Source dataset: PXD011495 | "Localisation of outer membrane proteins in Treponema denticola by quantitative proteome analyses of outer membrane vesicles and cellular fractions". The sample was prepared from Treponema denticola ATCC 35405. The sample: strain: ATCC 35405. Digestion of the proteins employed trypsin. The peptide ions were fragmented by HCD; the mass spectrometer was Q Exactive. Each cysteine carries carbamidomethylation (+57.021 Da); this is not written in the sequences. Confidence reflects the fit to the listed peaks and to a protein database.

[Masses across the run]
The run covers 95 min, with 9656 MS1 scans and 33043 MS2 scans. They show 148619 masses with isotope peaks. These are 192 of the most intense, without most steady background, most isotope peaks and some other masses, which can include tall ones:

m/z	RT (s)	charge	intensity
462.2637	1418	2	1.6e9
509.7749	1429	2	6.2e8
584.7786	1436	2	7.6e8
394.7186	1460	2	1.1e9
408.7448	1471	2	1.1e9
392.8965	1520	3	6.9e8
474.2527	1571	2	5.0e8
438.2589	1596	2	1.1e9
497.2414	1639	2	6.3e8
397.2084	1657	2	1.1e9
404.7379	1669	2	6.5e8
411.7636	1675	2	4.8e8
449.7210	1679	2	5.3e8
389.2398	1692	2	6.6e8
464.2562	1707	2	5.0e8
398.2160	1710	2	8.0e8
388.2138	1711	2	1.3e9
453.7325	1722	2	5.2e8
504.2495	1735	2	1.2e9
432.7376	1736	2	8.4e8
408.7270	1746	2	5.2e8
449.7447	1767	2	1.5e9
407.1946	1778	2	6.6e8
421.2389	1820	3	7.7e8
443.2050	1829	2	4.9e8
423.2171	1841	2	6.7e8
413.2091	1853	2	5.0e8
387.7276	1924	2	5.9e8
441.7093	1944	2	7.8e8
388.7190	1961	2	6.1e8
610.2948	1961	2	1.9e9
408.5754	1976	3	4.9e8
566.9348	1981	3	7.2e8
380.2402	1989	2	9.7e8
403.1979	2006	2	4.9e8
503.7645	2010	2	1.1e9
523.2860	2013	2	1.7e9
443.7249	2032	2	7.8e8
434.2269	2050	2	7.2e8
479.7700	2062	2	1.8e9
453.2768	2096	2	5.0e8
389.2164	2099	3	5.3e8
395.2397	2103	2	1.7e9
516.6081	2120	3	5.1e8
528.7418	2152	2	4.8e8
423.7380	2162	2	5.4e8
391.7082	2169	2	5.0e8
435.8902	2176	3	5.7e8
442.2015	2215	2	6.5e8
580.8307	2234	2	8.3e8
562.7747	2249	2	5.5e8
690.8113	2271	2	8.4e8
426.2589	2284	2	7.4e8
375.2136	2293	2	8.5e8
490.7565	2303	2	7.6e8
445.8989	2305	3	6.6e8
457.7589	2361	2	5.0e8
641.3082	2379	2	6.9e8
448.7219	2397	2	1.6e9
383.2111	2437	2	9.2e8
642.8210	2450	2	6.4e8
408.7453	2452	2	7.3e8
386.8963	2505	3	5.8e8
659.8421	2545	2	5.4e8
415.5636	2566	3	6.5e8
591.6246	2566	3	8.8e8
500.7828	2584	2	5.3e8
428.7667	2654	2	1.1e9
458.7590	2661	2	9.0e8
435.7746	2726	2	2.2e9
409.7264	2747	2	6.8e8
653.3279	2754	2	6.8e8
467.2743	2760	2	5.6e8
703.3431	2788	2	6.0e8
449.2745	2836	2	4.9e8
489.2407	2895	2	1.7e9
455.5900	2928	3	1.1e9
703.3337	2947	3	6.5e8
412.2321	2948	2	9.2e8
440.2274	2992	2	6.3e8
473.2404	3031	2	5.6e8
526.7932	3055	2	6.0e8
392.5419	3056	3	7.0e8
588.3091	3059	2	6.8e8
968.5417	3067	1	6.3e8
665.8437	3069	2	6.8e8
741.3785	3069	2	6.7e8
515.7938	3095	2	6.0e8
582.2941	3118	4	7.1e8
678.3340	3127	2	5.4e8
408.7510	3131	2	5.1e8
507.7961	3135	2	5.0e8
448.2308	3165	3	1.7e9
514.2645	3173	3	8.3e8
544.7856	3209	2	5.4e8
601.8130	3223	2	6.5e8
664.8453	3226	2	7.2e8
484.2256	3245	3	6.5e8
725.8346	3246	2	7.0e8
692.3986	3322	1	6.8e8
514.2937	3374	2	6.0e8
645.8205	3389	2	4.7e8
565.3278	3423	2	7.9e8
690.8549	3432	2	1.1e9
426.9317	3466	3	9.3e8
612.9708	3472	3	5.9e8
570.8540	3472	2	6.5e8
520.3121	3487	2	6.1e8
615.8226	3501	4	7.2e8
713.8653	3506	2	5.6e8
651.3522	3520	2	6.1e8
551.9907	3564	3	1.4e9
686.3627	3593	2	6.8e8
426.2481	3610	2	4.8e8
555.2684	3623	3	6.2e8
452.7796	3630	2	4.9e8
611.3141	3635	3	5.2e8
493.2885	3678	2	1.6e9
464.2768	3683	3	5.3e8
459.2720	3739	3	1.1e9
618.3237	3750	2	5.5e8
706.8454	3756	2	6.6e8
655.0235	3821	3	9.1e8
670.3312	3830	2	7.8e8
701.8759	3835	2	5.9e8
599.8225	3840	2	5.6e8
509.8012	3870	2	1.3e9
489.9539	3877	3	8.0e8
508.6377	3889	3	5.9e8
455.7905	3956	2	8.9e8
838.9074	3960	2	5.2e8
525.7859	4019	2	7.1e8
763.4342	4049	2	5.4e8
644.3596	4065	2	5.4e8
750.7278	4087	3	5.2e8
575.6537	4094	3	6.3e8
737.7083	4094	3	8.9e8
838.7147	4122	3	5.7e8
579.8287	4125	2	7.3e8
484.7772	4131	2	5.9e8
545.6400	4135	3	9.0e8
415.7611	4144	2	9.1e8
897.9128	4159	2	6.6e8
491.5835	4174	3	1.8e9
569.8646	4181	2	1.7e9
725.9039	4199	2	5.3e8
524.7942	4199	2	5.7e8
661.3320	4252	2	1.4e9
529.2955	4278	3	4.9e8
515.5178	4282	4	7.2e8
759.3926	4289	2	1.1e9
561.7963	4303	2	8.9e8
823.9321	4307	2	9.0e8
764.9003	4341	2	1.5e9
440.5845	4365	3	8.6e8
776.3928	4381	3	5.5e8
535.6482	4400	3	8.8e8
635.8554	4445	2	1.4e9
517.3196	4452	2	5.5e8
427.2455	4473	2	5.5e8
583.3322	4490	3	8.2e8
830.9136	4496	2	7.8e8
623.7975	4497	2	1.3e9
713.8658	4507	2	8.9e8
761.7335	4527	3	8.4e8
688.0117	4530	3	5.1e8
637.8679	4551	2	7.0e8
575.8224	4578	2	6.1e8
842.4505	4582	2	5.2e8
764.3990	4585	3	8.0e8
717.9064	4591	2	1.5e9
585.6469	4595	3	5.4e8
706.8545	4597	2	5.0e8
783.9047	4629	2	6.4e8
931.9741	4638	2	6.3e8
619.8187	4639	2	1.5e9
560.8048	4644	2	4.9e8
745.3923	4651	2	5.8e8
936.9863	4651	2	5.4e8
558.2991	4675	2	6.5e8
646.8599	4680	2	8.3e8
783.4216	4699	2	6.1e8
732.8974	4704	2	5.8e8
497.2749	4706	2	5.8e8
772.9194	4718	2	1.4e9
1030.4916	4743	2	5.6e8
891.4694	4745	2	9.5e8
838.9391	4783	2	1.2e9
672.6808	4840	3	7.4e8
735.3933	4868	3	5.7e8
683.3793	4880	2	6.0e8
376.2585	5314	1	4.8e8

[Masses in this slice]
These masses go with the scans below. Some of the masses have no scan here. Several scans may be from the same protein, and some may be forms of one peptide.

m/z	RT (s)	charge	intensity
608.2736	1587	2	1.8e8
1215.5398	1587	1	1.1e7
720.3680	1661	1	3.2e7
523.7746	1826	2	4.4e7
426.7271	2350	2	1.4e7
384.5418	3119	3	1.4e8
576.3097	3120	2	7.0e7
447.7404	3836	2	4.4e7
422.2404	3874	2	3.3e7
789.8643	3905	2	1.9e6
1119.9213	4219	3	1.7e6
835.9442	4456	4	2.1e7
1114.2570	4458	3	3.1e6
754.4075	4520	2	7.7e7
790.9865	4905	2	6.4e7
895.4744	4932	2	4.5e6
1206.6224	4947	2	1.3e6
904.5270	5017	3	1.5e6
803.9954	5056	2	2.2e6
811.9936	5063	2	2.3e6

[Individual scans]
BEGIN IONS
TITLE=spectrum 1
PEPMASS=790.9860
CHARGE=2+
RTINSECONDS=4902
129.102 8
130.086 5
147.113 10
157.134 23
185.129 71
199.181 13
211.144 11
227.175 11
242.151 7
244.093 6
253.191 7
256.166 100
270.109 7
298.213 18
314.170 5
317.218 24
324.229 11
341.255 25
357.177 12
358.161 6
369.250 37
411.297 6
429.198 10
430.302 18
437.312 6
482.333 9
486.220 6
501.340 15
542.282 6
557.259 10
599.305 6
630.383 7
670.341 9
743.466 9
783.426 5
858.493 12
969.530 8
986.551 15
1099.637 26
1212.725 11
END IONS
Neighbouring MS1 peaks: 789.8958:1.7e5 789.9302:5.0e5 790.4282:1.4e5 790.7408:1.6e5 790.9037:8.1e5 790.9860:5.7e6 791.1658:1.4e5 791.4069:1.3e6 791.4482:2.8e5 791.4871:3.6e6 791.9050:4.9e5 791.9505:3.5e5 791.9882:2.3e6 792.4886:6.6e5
Ranked matches:
1. LAALIIQDLEAIGLK 0.99
Fragment ions:
- 129.102: y1-H2O
- 130.086: y1-NH3
- 147.113: y1
- 157.134: a2
- 185.129: b2
- 199.181: internal LI-CO
- 227.175: internal LI
- 242.151: internal IQ
- 244.093: internal QD
- 256.166: b3
- 298.213: internal ALI
- 314.170: internal LEA
- 317.218: y3
- 341.255: a4
- 357.177: internal IQD
- 358.161: internal DLE
- 369.250: b4
- 411.297: internal ALII
- 429.198: internal DLEA
- 430.302: y4
- 482.333: b5
- 486.220: internal QDLE
- 501.340: y5
- 630.383: y6
- 743.466: y7
- 858.493: y8
- 969.530: y9-NH3
- 986.551: y9
- 1099.637: y10
- 1212.725: y11

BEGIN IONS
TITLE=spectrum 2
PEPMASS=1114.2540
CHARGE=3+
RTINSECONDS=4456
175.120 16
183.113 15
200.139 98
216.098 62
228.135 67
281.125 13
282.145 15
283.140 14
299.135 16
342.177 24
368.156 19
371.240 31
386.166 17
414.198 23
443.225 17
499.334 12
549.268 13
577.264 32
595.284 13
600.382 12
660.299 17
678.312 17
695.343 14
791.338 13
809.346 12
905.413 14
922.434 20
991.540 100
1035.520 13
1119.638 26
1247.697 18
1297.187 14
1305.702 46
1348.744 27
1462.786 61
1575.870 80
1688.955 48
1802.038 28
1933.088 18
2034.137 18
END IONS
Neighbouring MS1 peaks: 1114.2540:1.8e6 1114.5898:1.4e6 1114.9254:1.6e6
Ranked matches:
1. NINTTSVPTTNYTMLIINTQKPYMTKPVR via the M+1 peak 0.99
Fragment ions:
- 175.120: y1
- 200.139: a2
- 216.098: internal NT
- 228.135: b2
- 342.177: b3
- 371.240: y3
- 414.198: internal PTTN
- 443.225: b4
- 499.334: y4
- 577.264: internal PTTNY
- 600.382: y5
- 678.312: internal PTTNYT
- 991.540: y8
- 1119.638: y9
- 1247.697: y10
- 1297.187: y22-NH3(2+)
- 1305.702: y22(2+)
- 1348.744: y11
- 1462.786: y12
- 1575.870: y13
- 1688.955: y14
- 1802.038: y15
- 1933.088: y16
- 2034.137: y17

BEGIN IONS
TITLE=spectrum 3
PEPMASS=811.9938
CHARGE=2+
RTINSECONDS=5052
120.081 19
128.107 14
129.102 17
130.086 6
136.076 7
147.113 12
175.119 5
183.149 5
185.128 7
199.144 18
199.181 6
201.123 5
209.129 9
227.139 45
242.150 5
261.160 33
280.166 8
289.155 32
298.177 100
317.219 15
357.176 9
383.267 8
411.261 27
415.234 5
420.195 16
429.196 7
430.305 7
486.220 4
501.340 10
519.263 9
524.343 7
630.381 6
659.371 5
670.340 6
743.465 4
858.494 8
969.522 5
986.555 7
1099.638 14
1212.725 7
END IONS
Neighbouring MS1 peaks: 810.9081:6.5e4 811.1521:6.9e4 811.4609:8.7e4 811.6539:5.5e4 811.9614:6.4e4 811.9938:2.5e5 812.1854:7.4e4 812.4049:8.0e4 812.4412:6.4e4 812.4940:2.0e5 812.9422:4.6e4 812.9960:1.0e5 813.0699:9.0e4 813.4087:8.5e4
Relative to scan 1, this peptide measures about 42.02 Da heavier. Recurring here: scan 1's y4, y5, y6, y7, y8, y9, y10 and y11. Shifted by that mass: that scan's b2 to 227.139, b3 to 298.177, b4 to 411.261, b5 to 524.343.
Ranked matches:
1. (ac)-LAALIIQDLEAIGLK 0.80
2. anything else 0.20
Fragment ions:
- 128.107: a1
- 129.102: y1-H2O
- 130.086: y1-NH3
- 147.113: y1
- 185.128: internal AL
- 199.144: a2
- 209.129: b2-H2O
- 227.139: b2
- 242.150: internal IQ
- 280.166: b3-H2O
- 298.177: b3
- 317.219: y3
- 357.176: internal IQD
- 383.267: a4
- 411.261: b4
- 429.196: internal DLEA
- 430.305: y4
- 486.220: internal QDLE
- 501.340: y5
- 524.343: b5
- 630.381: y6
- 743.465: y7
- 858.494: y8
- 969.522: y9-NH3
- 986.555: y9
- 1099.638: y10
- 1212.725: y11

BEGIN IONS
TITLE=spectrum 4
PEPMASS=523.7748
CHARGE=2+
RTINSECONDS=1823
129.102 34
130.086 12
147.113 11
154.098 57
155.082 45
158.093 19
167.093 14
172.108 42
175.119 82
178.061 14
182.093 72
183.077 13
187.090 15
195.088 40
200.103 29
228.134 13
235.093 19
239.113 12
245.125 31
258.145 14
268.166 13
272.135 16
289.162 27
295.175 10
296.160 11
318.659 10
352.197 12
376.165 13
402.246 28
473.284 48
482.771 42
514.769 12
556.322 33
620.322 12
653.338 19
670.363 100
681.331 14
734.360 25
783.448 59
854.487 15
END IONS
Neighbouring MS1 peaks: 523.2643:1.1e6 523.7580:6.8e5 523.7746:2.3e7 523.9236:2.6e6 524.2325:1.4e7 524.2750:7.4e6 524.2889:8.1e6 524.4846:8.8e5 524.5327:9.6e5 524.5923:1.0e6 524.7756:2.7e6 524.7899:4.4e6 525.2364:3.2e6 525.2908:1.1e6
Ranked matches:
1. QAINM(ox)ALNR 0.99
Fragment ions:
- 158.093: y1-NH3
- 172.108: a2
- 175.119: y1
- 182.093: b2-H2O
- 183.077: b2-NH3
- 200.103: b2
- 228.134: internal IN
- 272.135: y2-NH3
- 289.162: y2
- 295.175: b3-H2O
- 296.160: b3-NH3
- 402.246: y3
- 473.284: y4
- 514.769: precursor-H2O(2+)
- 556.322: y5-CH4SO
- 620.322: y5
- 670.363: y6-CH4SO
- 734.360: y6
- 783.448: y7-CH4SO
- 854.487: y8-CH4SO

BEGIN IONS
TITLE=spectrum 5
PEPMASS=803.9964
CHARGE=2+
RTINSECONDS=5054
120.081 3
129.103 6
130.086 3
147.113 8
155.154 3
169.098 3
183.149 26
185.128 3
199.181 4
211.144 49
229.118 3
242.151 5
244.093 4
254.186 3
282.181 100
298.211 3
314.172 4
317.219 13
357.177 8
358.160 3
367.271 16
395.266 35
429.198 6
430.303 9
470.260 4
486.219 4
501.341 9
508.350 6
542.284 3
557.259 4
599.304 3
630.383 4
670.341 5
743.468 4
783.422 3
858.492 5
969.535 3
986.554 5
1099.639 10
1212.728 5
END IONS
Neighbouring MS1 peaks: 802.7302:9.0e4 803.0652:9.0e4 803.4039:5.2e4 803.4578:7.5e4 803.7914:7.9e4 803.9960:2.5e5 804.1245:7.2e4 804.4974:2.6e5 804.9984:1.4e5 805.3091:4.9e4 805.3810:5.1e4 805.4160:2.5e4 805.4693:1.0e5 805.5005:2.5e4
Relative to scan 1, the neutral mass is about 26.02 Da heavier. The peaks in common include that scan's y4, y5, y6, y7, y8, y9, y10 and y11. Shifted by that mass: that scan's b2 to 211.144, b3 to 282.181, b4 to 395.266, b5 to 508.350.
Ranked matches:
1. (+26)-LAALIIQDLEAIGLK 0.90
Fragment ions:
- 129.103: y1-H2O
- 130.086: y1-NH3
- 147.113: y1
- 183.149: a2
- 185.128: internal AL
- 211.144: b2
- 229.118: internal DL
- 242.151: internal IQ
- 244.093: internal QD
- 254.186: a3
- 282.181: b3
- 298.211: internal ALI
- 314.172: internal LEA
- 317.219: y3
- 357.177: internal IQD
- 358.160: internal DLE
- 367.271: a4
- 395.266: b4
- 429.198: internal DLEA
- 430.303: y4
- 470.260: internal IIQD
- 486.219: internal QDLE
- 501.341: y5
- 508.350: b5
- 630.383: y6
- 743.468: y7
- 858.492: y8
- 969.535: y9-NH3
- 986.554: y9
- 1099.639: y10
- 1212.728: y11

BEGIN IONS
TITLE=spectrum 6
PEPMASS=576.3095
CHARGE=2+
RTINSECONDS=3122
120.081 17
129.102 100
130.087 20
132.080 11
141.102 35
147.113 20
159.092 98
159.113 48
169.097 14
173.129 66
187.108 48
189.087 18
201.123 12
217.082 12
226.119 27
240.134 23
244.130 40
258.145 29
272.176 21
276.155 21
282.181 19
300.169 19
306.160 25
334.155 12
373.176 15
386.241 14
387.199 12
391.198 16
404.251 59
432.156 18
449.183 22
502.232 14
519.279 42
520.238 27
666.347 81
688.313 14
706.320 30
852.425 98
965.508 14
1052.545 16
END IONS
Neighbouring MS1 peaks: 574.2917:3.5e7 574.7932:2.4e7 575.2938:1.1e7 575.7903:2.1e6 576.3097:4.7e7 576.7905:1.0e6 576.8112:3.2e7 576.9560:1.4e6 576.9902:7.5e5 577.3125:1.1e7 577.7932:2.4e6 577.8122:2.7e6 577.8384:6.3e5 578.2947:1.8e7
Ranked matches:
1. VSIWFDKEK 0.99
Fragment ions:
- 120.081: imm F
- 129.102: y1-H2O
- 130.087: y1-NH3
- 147.113: y1
- 159.092: imm W
- 159.113: a2
- 169.097: b2-H2O
- 173.129: internal SI-CO
- 187.108: b2
- 201.123: internal SI
- 244.130: internal DK
- 258.145: y2-H2O
- 272.176: internal IW-CO
- 276.155: y2
- 282.181: b3-H2O
- 300.169: internal IW
- 306.160: internal WF-CO
- 334.155: internal WF
- 386.241: y3-H2O
- 391.198: internal FDK
- 404.251: y3
- 449.183: internal WFD
- 519.279: y4
- 520.238: internal FDKE
- 666.347: y5
- 852.425: y6
- 965.508: y7
- 1052.545: y8

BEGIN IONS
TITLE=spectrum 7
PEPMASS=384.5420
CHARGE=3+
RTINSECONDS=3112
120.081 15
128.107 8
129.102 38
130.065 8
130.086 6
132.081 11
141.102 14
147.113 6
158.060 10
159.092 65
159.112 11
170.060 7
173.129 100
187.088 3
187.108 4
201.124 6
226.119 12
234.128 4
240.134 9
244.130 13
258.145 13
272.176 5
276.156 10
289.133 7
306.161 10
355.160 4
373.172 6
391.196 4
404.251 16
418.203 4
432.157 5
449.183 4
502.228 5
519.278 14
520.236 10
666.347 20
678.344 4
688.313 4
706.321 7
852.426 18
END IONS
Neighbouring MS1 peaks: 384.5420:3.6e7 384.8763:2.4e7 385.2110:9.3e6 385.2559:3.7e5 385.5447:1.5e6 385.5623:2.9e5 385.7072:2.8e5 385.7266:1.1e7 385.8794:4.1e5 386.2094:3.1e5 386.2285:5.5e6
Same neutral mass as scan 6, in a different charge state and at about the same time. Recurring here: scan 6's b2, y1, y2, y3, y4, y5 and y6.
Ranked matches:
1. VSIWFDKEK 0.99
Fragment ions:
- 120.081: imm F
- 129.102: y1-H2O
- 130.086: y1-NH3
- 147.113: y1
- 159.092: imm W
- 159.112: a2
- 187.108: b2
- 258.145: y2-H2O
- 276.156: y2
- 355.160: internal DKE-H2O
- 373.172: internal DKE
- 391.196: internal FDK
- 404.251: y3
- 418.203: y6-NH3(2+)
- 449.183: internal WFD
- 519.278: y4
- 666.347: y5
- 852.426: y6

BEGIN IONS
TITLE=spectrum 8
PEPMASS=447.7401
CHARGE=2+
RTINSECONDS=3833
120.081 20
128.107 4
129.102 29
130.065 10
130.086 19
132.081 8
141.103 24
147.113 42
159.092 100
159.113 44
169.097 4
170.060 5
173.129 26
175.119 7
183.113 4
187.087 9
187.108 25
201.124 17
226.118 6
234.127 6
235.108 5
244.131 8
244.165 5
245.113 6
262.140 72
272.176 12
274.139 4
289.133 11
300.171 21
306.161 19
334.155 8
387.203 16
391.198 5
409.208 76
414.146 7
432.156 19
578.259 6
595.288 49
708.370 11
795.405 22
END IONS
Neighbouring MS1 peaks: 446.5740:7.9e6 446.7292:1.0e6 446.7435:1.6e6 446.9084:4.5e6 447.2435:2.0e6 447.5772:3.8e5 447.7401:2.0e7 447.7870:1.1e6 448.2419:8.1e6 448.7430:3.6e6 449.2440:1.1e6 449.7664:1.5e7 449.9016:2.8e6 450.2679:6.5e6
Against scan 7, this peptide measures about 257.14 Da lighter. Shared peaks include scan 7's b2 and y1. Moved by the same mass: scan 7's y4 to 262.140 (y2 here), y5 to 409.208 (y3 here), y6 to 595.288 (y4 here).
Ranked matches:
1. VSIWFDK 0.99
Fragment ions:
- 120.081: imm F
- 129.102: y1-H2O
- 130.086: y1-NH3
- 147.113: y1
- 159.092: imm W
- 159.113: a2
- 169.097: b2-H2O
- 173.129: internal SI-CO
- 183.113: internal SI-H2O
- 187.108: b2
- 201.124: internal SI
- 244.131: y2-H2O
- 245.113: y2-NH3
- 262.140: y2
- 272.176: internal IW-CO
- 300.171: internal IW
- 306.161: internal WF-CO
- 334.155: internal WF
- 387.203: internal SIW
- 391.198: y3-H2O
- 409.208: y3
- 578.259: y4-NH3
- 595.288: y4
- 708.370: y5
- 795.405: y6

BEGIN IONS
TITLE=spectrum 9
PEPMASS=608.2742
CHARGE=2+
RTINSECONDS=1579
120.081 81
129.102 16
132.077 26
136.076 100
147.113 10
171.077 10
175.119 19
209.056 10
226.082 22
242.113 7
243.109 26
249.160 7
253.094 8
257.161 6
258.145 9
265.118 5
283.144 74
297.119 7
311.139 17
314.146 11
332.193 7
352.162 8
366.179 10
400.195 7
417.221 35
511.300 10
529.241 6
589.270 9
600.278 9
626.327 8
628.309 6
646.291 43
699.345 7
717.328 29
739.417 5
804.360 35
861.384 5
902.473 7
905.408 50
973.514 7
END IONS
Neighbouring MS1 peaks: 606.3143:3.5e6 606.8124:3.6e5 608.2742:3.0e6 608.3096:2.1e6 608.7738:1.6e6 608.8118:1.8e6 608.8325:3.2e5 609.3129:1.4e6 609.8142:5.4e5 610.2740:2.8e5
Ranked matches:
1. FYTSAGGDNQR 0.99
Fragment ions:
- 120.081: imm F
- 136.076: imm Y
- 175.119: y1
- 243.109: internal NQ
- 265.118: internal YT
- 283.144: a2
- 311.139: b2
- 400.195: y3-NH3
- 417.221: y3
- 589.270: y5
- 646.291: y6
- 717.328: y7
- 804.360: y8
- 905.408: y9

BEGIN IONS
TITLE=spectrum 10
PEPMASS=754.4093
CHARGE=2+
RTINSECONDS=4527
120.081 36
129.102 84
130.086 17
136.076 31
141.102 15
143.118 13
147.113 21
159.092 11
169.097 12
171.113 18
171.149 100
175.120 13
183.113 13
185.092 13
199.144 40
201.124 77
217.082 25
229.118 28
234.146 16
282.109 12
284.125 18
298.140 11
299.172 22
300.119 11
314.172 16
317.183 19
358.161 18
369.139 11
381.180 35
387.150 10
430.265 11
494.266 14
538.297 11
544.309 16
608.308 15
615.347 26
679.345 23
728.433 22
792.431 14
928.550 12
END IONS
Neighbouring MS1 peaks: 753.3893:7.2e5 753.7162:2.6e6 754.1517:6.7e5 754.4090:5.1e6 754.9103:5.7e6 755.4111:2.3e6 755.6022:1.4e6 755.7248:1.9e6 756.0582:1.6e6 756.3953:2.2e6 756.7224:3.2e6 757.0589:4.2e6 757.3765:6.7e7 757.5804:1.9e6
Ranked matches:
1. VVDTTSLLANLM(ox)SK 0.99
Fragment ions:
- 129.102: y1-H2O
- 130.086: y1-NH3
- 147.113: y1
- 171.149: a2
- 199.144: b2
- 234.146: y2
- 299.172: internal LAN
- 314.172: b3
- 317.183: y3-CH4SO
- 381.180: y3
- 430.265: y4-CH4SO
- 494.266: y4
- 538.297: y10-H2O(2+)
- 544.309: y5-CH4SO
- 608.308: y5
- 615.347: y6-CH4SO
- 679.345: y6
- 728.433: y7-CH4SO
- 792.431: y7
- 928.550: y9-CH4SO

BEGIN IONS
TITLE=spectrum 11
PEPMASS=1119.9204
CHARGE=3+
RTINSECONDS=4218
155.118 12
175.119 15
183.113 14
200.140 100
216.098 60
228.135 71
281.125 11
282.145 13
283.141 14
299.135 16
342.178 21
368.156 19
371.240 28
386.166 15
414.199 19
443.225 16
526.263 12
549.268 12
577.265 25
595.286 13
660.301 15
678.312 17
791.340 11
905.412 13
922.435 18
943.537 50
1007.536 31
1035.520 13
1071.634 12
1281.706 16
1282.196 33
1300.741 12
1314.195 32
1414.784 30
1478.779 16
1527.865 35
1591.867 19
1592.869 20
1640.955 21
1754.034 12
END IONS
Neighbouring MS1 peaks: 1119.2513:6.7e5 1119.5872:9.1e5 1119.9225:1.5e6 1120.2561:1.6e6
Ranked matches:
1. NINTTSVPTTNYTMLIINTQKPYM(ox)TKPVR via the M+2 peak 0.65
2. NINTTSVPTTN(deam)YTMLIINTQKPYM(ox)TKPVR via the M+1 peak 0.25
A deamidated peptide is hard to tell from a heavier isotope of the unmodified one.
Fragment ions, assuming the first:
- 175.119: y1
- 200.140: a2
- 228.135: b2
- 342.178: b3
- 371.240: y3
- 414.199: internal PTTN
- 443.225: b4
- 526.263: b5-H2O
- 577.265: internal PTTNY
- 678.312: internal PTTNYT
- 943.537: y8-CH4SO
- 1007.536: y8
- 1071.634: y9-CH4SO
- 1300.741: y11-CH4SO
- 1414.784: y12-CH4SO
- 1478.779: y12
- 1527.865: y13-CH4SO
- 1591.867: y13
- 1592.869: y13 13C
- 1640.955: y14-CH4SO
- 1754.034: y15-CH4SO

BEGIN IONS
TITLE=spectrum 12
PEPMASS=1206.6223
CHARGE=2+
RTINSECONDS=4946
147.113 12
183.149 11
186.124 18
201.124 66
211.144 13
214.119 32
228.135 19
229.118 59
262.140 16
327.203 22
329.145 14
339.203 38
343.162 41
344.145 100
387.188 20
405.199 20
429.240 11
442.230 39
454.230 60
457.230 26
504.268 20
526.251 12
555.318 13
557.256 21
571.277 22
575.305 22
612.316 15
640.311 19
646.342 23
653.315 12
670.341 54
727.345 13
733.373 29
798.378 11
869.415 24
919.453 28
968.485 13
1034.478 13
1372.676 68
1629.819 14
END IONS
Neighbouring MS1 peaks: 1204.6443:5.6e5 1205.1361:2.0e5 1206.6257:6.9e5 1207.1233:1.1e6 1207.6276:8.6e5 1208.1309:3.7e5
Ranked matches:
1. DIDINVLGSIPLQDWSAAVE(me)DK 0.90
Fragment ions:
- 147.113: y1
- 183.149: internal IP-CO
- 186.124: internal NV-CO
- 201.124: a2
- 211.144: internal IP
- 214.119: internal NV
- 228.135: internal IN
- 229.118: b2
- 262.140: y2
- 327.203: internal INV
- 339.203: internal PLQ
- 343.162: internal DIN
- 344.145: b3
- 387.188: y3-H2O
- 405.199: y3
- 442.230: internal DINV
- 454.230: internal PLQD
- 457.230: b4
- 504.268: y4
- 571.277: b5
- 575.305: y5
- 640.311: internal PLQDW
- 646.342: y6
- 653.315: b6-NH3
- 670.341: b6
- 727.345: internal PLQDWS
- 733.373: y7
- 919.453: y8
- 1034.478: y9
- 1372.676: y12
- 1629.819: y15

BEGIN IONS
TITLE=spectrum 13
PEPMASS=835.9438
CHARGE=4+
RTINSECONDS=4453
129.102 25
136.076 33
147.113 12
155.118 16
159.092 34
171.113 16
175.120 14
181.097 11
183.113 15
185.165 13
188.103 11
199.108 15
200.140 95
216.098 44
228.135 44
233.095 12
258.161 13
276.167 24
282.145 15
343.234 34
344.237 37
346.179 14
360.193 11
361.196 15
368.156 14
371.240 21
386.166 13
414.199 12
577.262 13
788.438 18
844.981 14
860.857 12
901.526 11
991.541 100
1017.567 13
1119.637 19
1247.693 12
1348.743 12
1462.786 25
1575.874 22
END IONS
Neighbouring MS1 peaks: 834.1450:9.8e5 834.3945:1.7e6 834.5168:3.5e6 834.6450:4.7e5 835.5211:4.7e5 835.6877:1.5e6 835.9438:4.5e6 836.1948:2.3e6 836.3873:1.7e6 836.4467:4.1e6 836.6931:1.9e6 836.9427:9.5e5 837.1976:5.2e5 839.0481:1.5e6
Ranked matches:
1. NINTTSVPTTNYTMLIINTQKPYMTKPVR via the M+1 peak 0.85
2. anything else 0.15
Fragment ions:
- 136.076: imm Y
- 171.113: internal PT-CO
- 175.120: y1
- 181.097: internal PT-H2O
- 188.103: internal NT-CO
- 199.108: internal PT
- 200.140: a2
- 216.098: internal NT
- 228.135: b2
- 233.095: internal TM
- 346.179: internal TML
- 371.240: y3
- 414.199: internal PTTN
- 577.262: internal PTTNY
- 788.438: y13(2+)
- 844.981: y14(2+)
- 901.526: y15(2+)
- 991.541: y8
- 1017.567: y17(2+)
- 1119.637: y9
- 1247.693: y10
- 1348.743: y11
- 1462.786: y12
- 1575.874: y13

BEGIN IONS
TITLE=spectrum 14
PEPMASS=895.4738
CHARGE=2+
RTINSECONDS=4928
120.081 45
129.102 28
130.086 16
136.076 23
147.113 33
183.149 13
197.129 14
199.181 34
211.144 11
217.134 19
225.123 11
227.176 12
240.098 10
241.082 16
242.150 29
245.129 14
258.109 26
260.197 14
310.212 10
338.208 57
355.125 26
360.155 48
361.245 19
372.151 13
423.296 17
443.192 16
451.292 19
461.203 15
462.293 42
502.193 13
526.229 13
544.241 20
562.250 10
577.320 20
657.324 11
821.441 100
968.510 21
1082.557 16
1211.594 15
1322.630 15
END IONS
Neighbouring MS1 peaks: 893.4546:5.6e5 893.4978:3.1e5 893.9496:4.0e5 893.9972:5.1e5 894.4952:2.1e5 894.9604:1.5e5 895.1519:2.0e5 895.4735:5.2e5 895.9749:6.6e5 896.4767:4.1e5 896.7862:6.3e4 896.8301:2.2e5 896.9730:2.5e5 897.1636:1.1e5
Ranked matches:
1. (pyro)-QILIQENFPFDTTLK 0.99
Fragment ions:
- 120.081: imm F
- 129.102: y1-H2O
- 130.086: y1-NH3
- 147.113: y1
- 197.129: a2
- 199.181: internal IL-CO
- 217.134: internal FP-CO
- 225.123: b2
- 227.176: internal IL
- 240.098: internal QE-H2O
- 242.150: internal IQ
- 245.129: internal FP
- 258.109: internal QE
- 260.197: y2
- 310.212: a3
- 338.208: b3
- 360.155: internal PFD
- 361.245: y3
- 372.151: internal QEN
- 423.296: a4
- 451.292: b4
- 461.203: internal PFDT
- 462.293: y4
- 562.250: internal PFDTT
- 577.320: y5
- 821.441: y7
- 968.510: y8
- 1082.557: y9
- 1211.594: y10
- 1322.630: y11-NH3

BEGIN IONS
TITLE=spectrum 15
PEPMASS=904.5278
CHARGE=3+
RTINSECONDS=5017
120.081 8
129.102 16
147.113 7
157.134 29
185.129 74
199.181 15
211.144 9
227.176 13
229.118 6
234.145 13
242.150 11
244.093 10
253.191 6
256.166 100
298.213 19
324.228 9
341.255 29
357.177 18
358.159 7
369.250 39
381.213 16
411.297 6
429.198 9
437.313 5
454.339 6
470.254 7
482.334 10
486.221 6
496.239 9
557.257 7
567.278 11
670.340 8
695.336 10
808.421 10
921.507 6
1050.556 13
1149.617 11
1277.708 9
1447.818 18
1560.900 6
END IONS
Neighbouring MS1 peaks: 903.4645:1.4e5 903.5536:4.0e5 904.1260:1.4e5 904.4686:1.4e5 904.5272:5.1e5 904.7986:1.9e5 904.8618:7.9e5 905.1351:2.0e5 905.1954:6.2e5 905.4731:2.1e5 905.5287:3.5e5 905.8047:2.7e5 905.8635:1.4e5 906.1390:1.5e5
Compared with scan 1, the neutral mass is about 1130.60 Da heavier. Recurring here: scan 1's b2, b3, b4, b5 and y1. Shifted by that mass: that scan's y3 to 1447.818 (y13 here), y4 to 1560.900 (y14 here).
Ranked matches:
1. LAALIIQDLEAIGLKVEIIQADFSK 0.99
Fragment ions:
- 120.081: imm F
- 129.102: y1-H2O
- 147.113: y1
- 157.134: a2
- 185.129: b2
- 199.181: internal LI-CO
- 227.176: internal LI
- 229.118: internal DL
- 234.145: y2
- 242.150: internal IQ
- 244.093: internal QD
- 256.166: b3
- 298.213: internal ALI
- 341.255: a4
- 357.177: internal IQD
- 358.159: internal DLE
- 369.250: b4
- 381.213: y3
- 411.297: internal ALII
- 429.198: internal DLEA
- 454.339: a5
- 482.334: b5
- 486.221: internal QDLE
- 496.239: y4
- 567.278: y5
- 695.336: y6
- 808.421: y7
- 921.507: y8
- 1050.556: y9
- 1149.617: y10
- 1277.708: y11
- 1447.818: y13
- 1560.900: y14

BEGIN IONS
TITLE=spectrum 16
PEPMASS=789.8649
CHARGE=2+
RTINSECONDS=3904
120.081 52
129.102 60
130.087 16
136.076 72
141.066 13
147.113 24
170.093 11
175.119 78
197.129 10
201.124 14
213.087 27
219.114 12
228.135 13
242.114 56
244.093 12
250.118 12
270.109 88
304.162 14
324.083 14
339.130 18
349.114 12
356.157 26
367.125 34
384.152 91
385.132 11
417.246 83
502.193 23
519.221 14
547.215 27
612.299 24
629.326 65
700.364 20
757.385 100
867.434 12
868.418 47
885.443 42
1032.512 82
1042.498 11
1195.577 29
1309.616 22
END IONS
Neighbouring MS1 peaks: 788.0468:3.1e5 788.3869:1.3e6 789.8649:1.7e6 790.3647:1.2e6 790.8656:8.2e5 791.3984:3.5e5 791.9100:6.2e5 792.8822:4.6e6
Ranked matches:
1. (+26)-NENYFQGAPDIER 0.90
Fragment ions:
- 120.081: imm F
- 136.076: imm Y
- 141.066: b1
- 175.119: y1
- 213.087: internal PD
- 242.114: a2
- 244.093: internal EN
- 270.109: b2
- 304.162: y2
- 356.157: a3
- 367.125: b3-NH3
- 384.152: b3
- 417.246: y3
- 519.221: a4
- 547.215: b4
- 612.299: y5-NH3
- 629.326: y5
- 700.364: y6
- 757.385: y7
- 867.434: y8-H2O
- 868.418: y8-NH3
- 885.443: y8
- 1032.512: y9
- 1195.577: y10
- 1309.616: y11

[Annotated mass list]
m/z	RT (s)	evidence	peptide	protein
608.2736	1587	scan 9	FYTSAGGDNQR	Oligopeptide/dipeptide ABC transporter, peptide-binding protein (Q73N82)
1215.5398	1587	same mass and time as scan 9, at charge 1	FYTSAGGDNQR	Oligopeptide/dipeptide ABC transporter, peptide-binding protein (Q73N82)
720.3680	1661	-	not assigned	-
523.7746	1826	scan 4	QAINM(ox)ALNR	Oligopeptide/dipeptide ABC transporter, peptide-binding protein (Q73N82)
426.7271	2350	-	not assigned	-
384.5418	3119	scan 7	VSIWFDKEK	Oligopeptide/dipeptide ABC transporter, peptide-binding protein (Q73N82)
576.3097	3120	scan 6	VSIWFDKEK	Oligopeptide/dipeptide ABC transporter, peptide-binding protein (Q73N82)
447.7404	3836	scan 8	VSIWFDK	Oligopeptide/dipeptide ABC transporter, peptide-binding protein (Q73N82)
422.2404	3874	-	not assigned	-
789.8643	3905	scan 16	(+26)-NENYFQGAPDIER	Oligopeptide/dipeptide ABC transporter, peptide-binding protein (Q73N82)
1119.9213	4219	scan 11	NINTTSVPTTNYTMLIINTQKPYM(ox)TKPVR via the M+2 peak (uncertain)	Oligopeptide/dipeptide ABC transporter, peptide-binding protein (Q73N82)
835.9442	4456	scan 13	NINTTSVPTTNYTMLIINTQKPYMTKPVR via the M+1 peak	Oligopeptide/dipeptide ABC transporter, peptide-binding protein (Q73N82)
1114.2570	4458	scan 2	NINTTSVPTTNYTMLIINTQKPYMTKPVR via the M+1 peak	Oligopeptide/dipeptide ABC transporter, peptide-binding protein (Q73N82)
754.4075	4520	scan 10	VVDTTSLLANLM(ox)SK	Oligopeptide/dipeptide ABC transporter, peptide-binding protein (Q73N82)
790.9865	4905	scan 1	LAALIIQDLEAIGLK	Oligopeptide/dipeptide ABC transporter, peptide-binding protein (Q73N82)
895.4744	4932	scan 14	(pyro)-QILIQENFPFDTTLK	Oligopeptide/dipeptide ABC transporter, peptide-binding protein (Q73N82)
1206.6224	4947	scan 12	DIDINVLGSIPLQDWSAAVE(me)DK	Oligopeptide/dipeptide ABC transporter, peptide-binding protein (Q73N82)
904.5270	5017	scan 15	LAALIIQDLEAIGLKVEIIQADFSK	Oligopeptide/dipeptide ABC transporter, peptide-binding protein (Q73N82)
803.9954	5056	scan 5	(+26)-LAALIIQDLEAIGLK	Oligopeptide/dipeptide ABC transporter, peptide-binding protein (Q73N82)
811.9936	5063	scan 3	(ac)-LAALIIQDLEAIGLK (uncertain)	Oligopeptide/dipeptide ABC transporter, peptide-binding protein (Q73N82), if the peptide is right

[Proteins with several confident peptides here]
- Scans 1, 2, 4, 5, 6, 7, 8, 9, 10, 11, 12, 13, 14, 15 and 16: 11 peptides of Oligopeptide/dipeptide ABC transporter, peptide-binding protein (TDE_1273, Q73N82). These scans cover residues 234-246, 251-324, 354-362 and 365-415 of its 531 residues. Scan 3 may belong here too.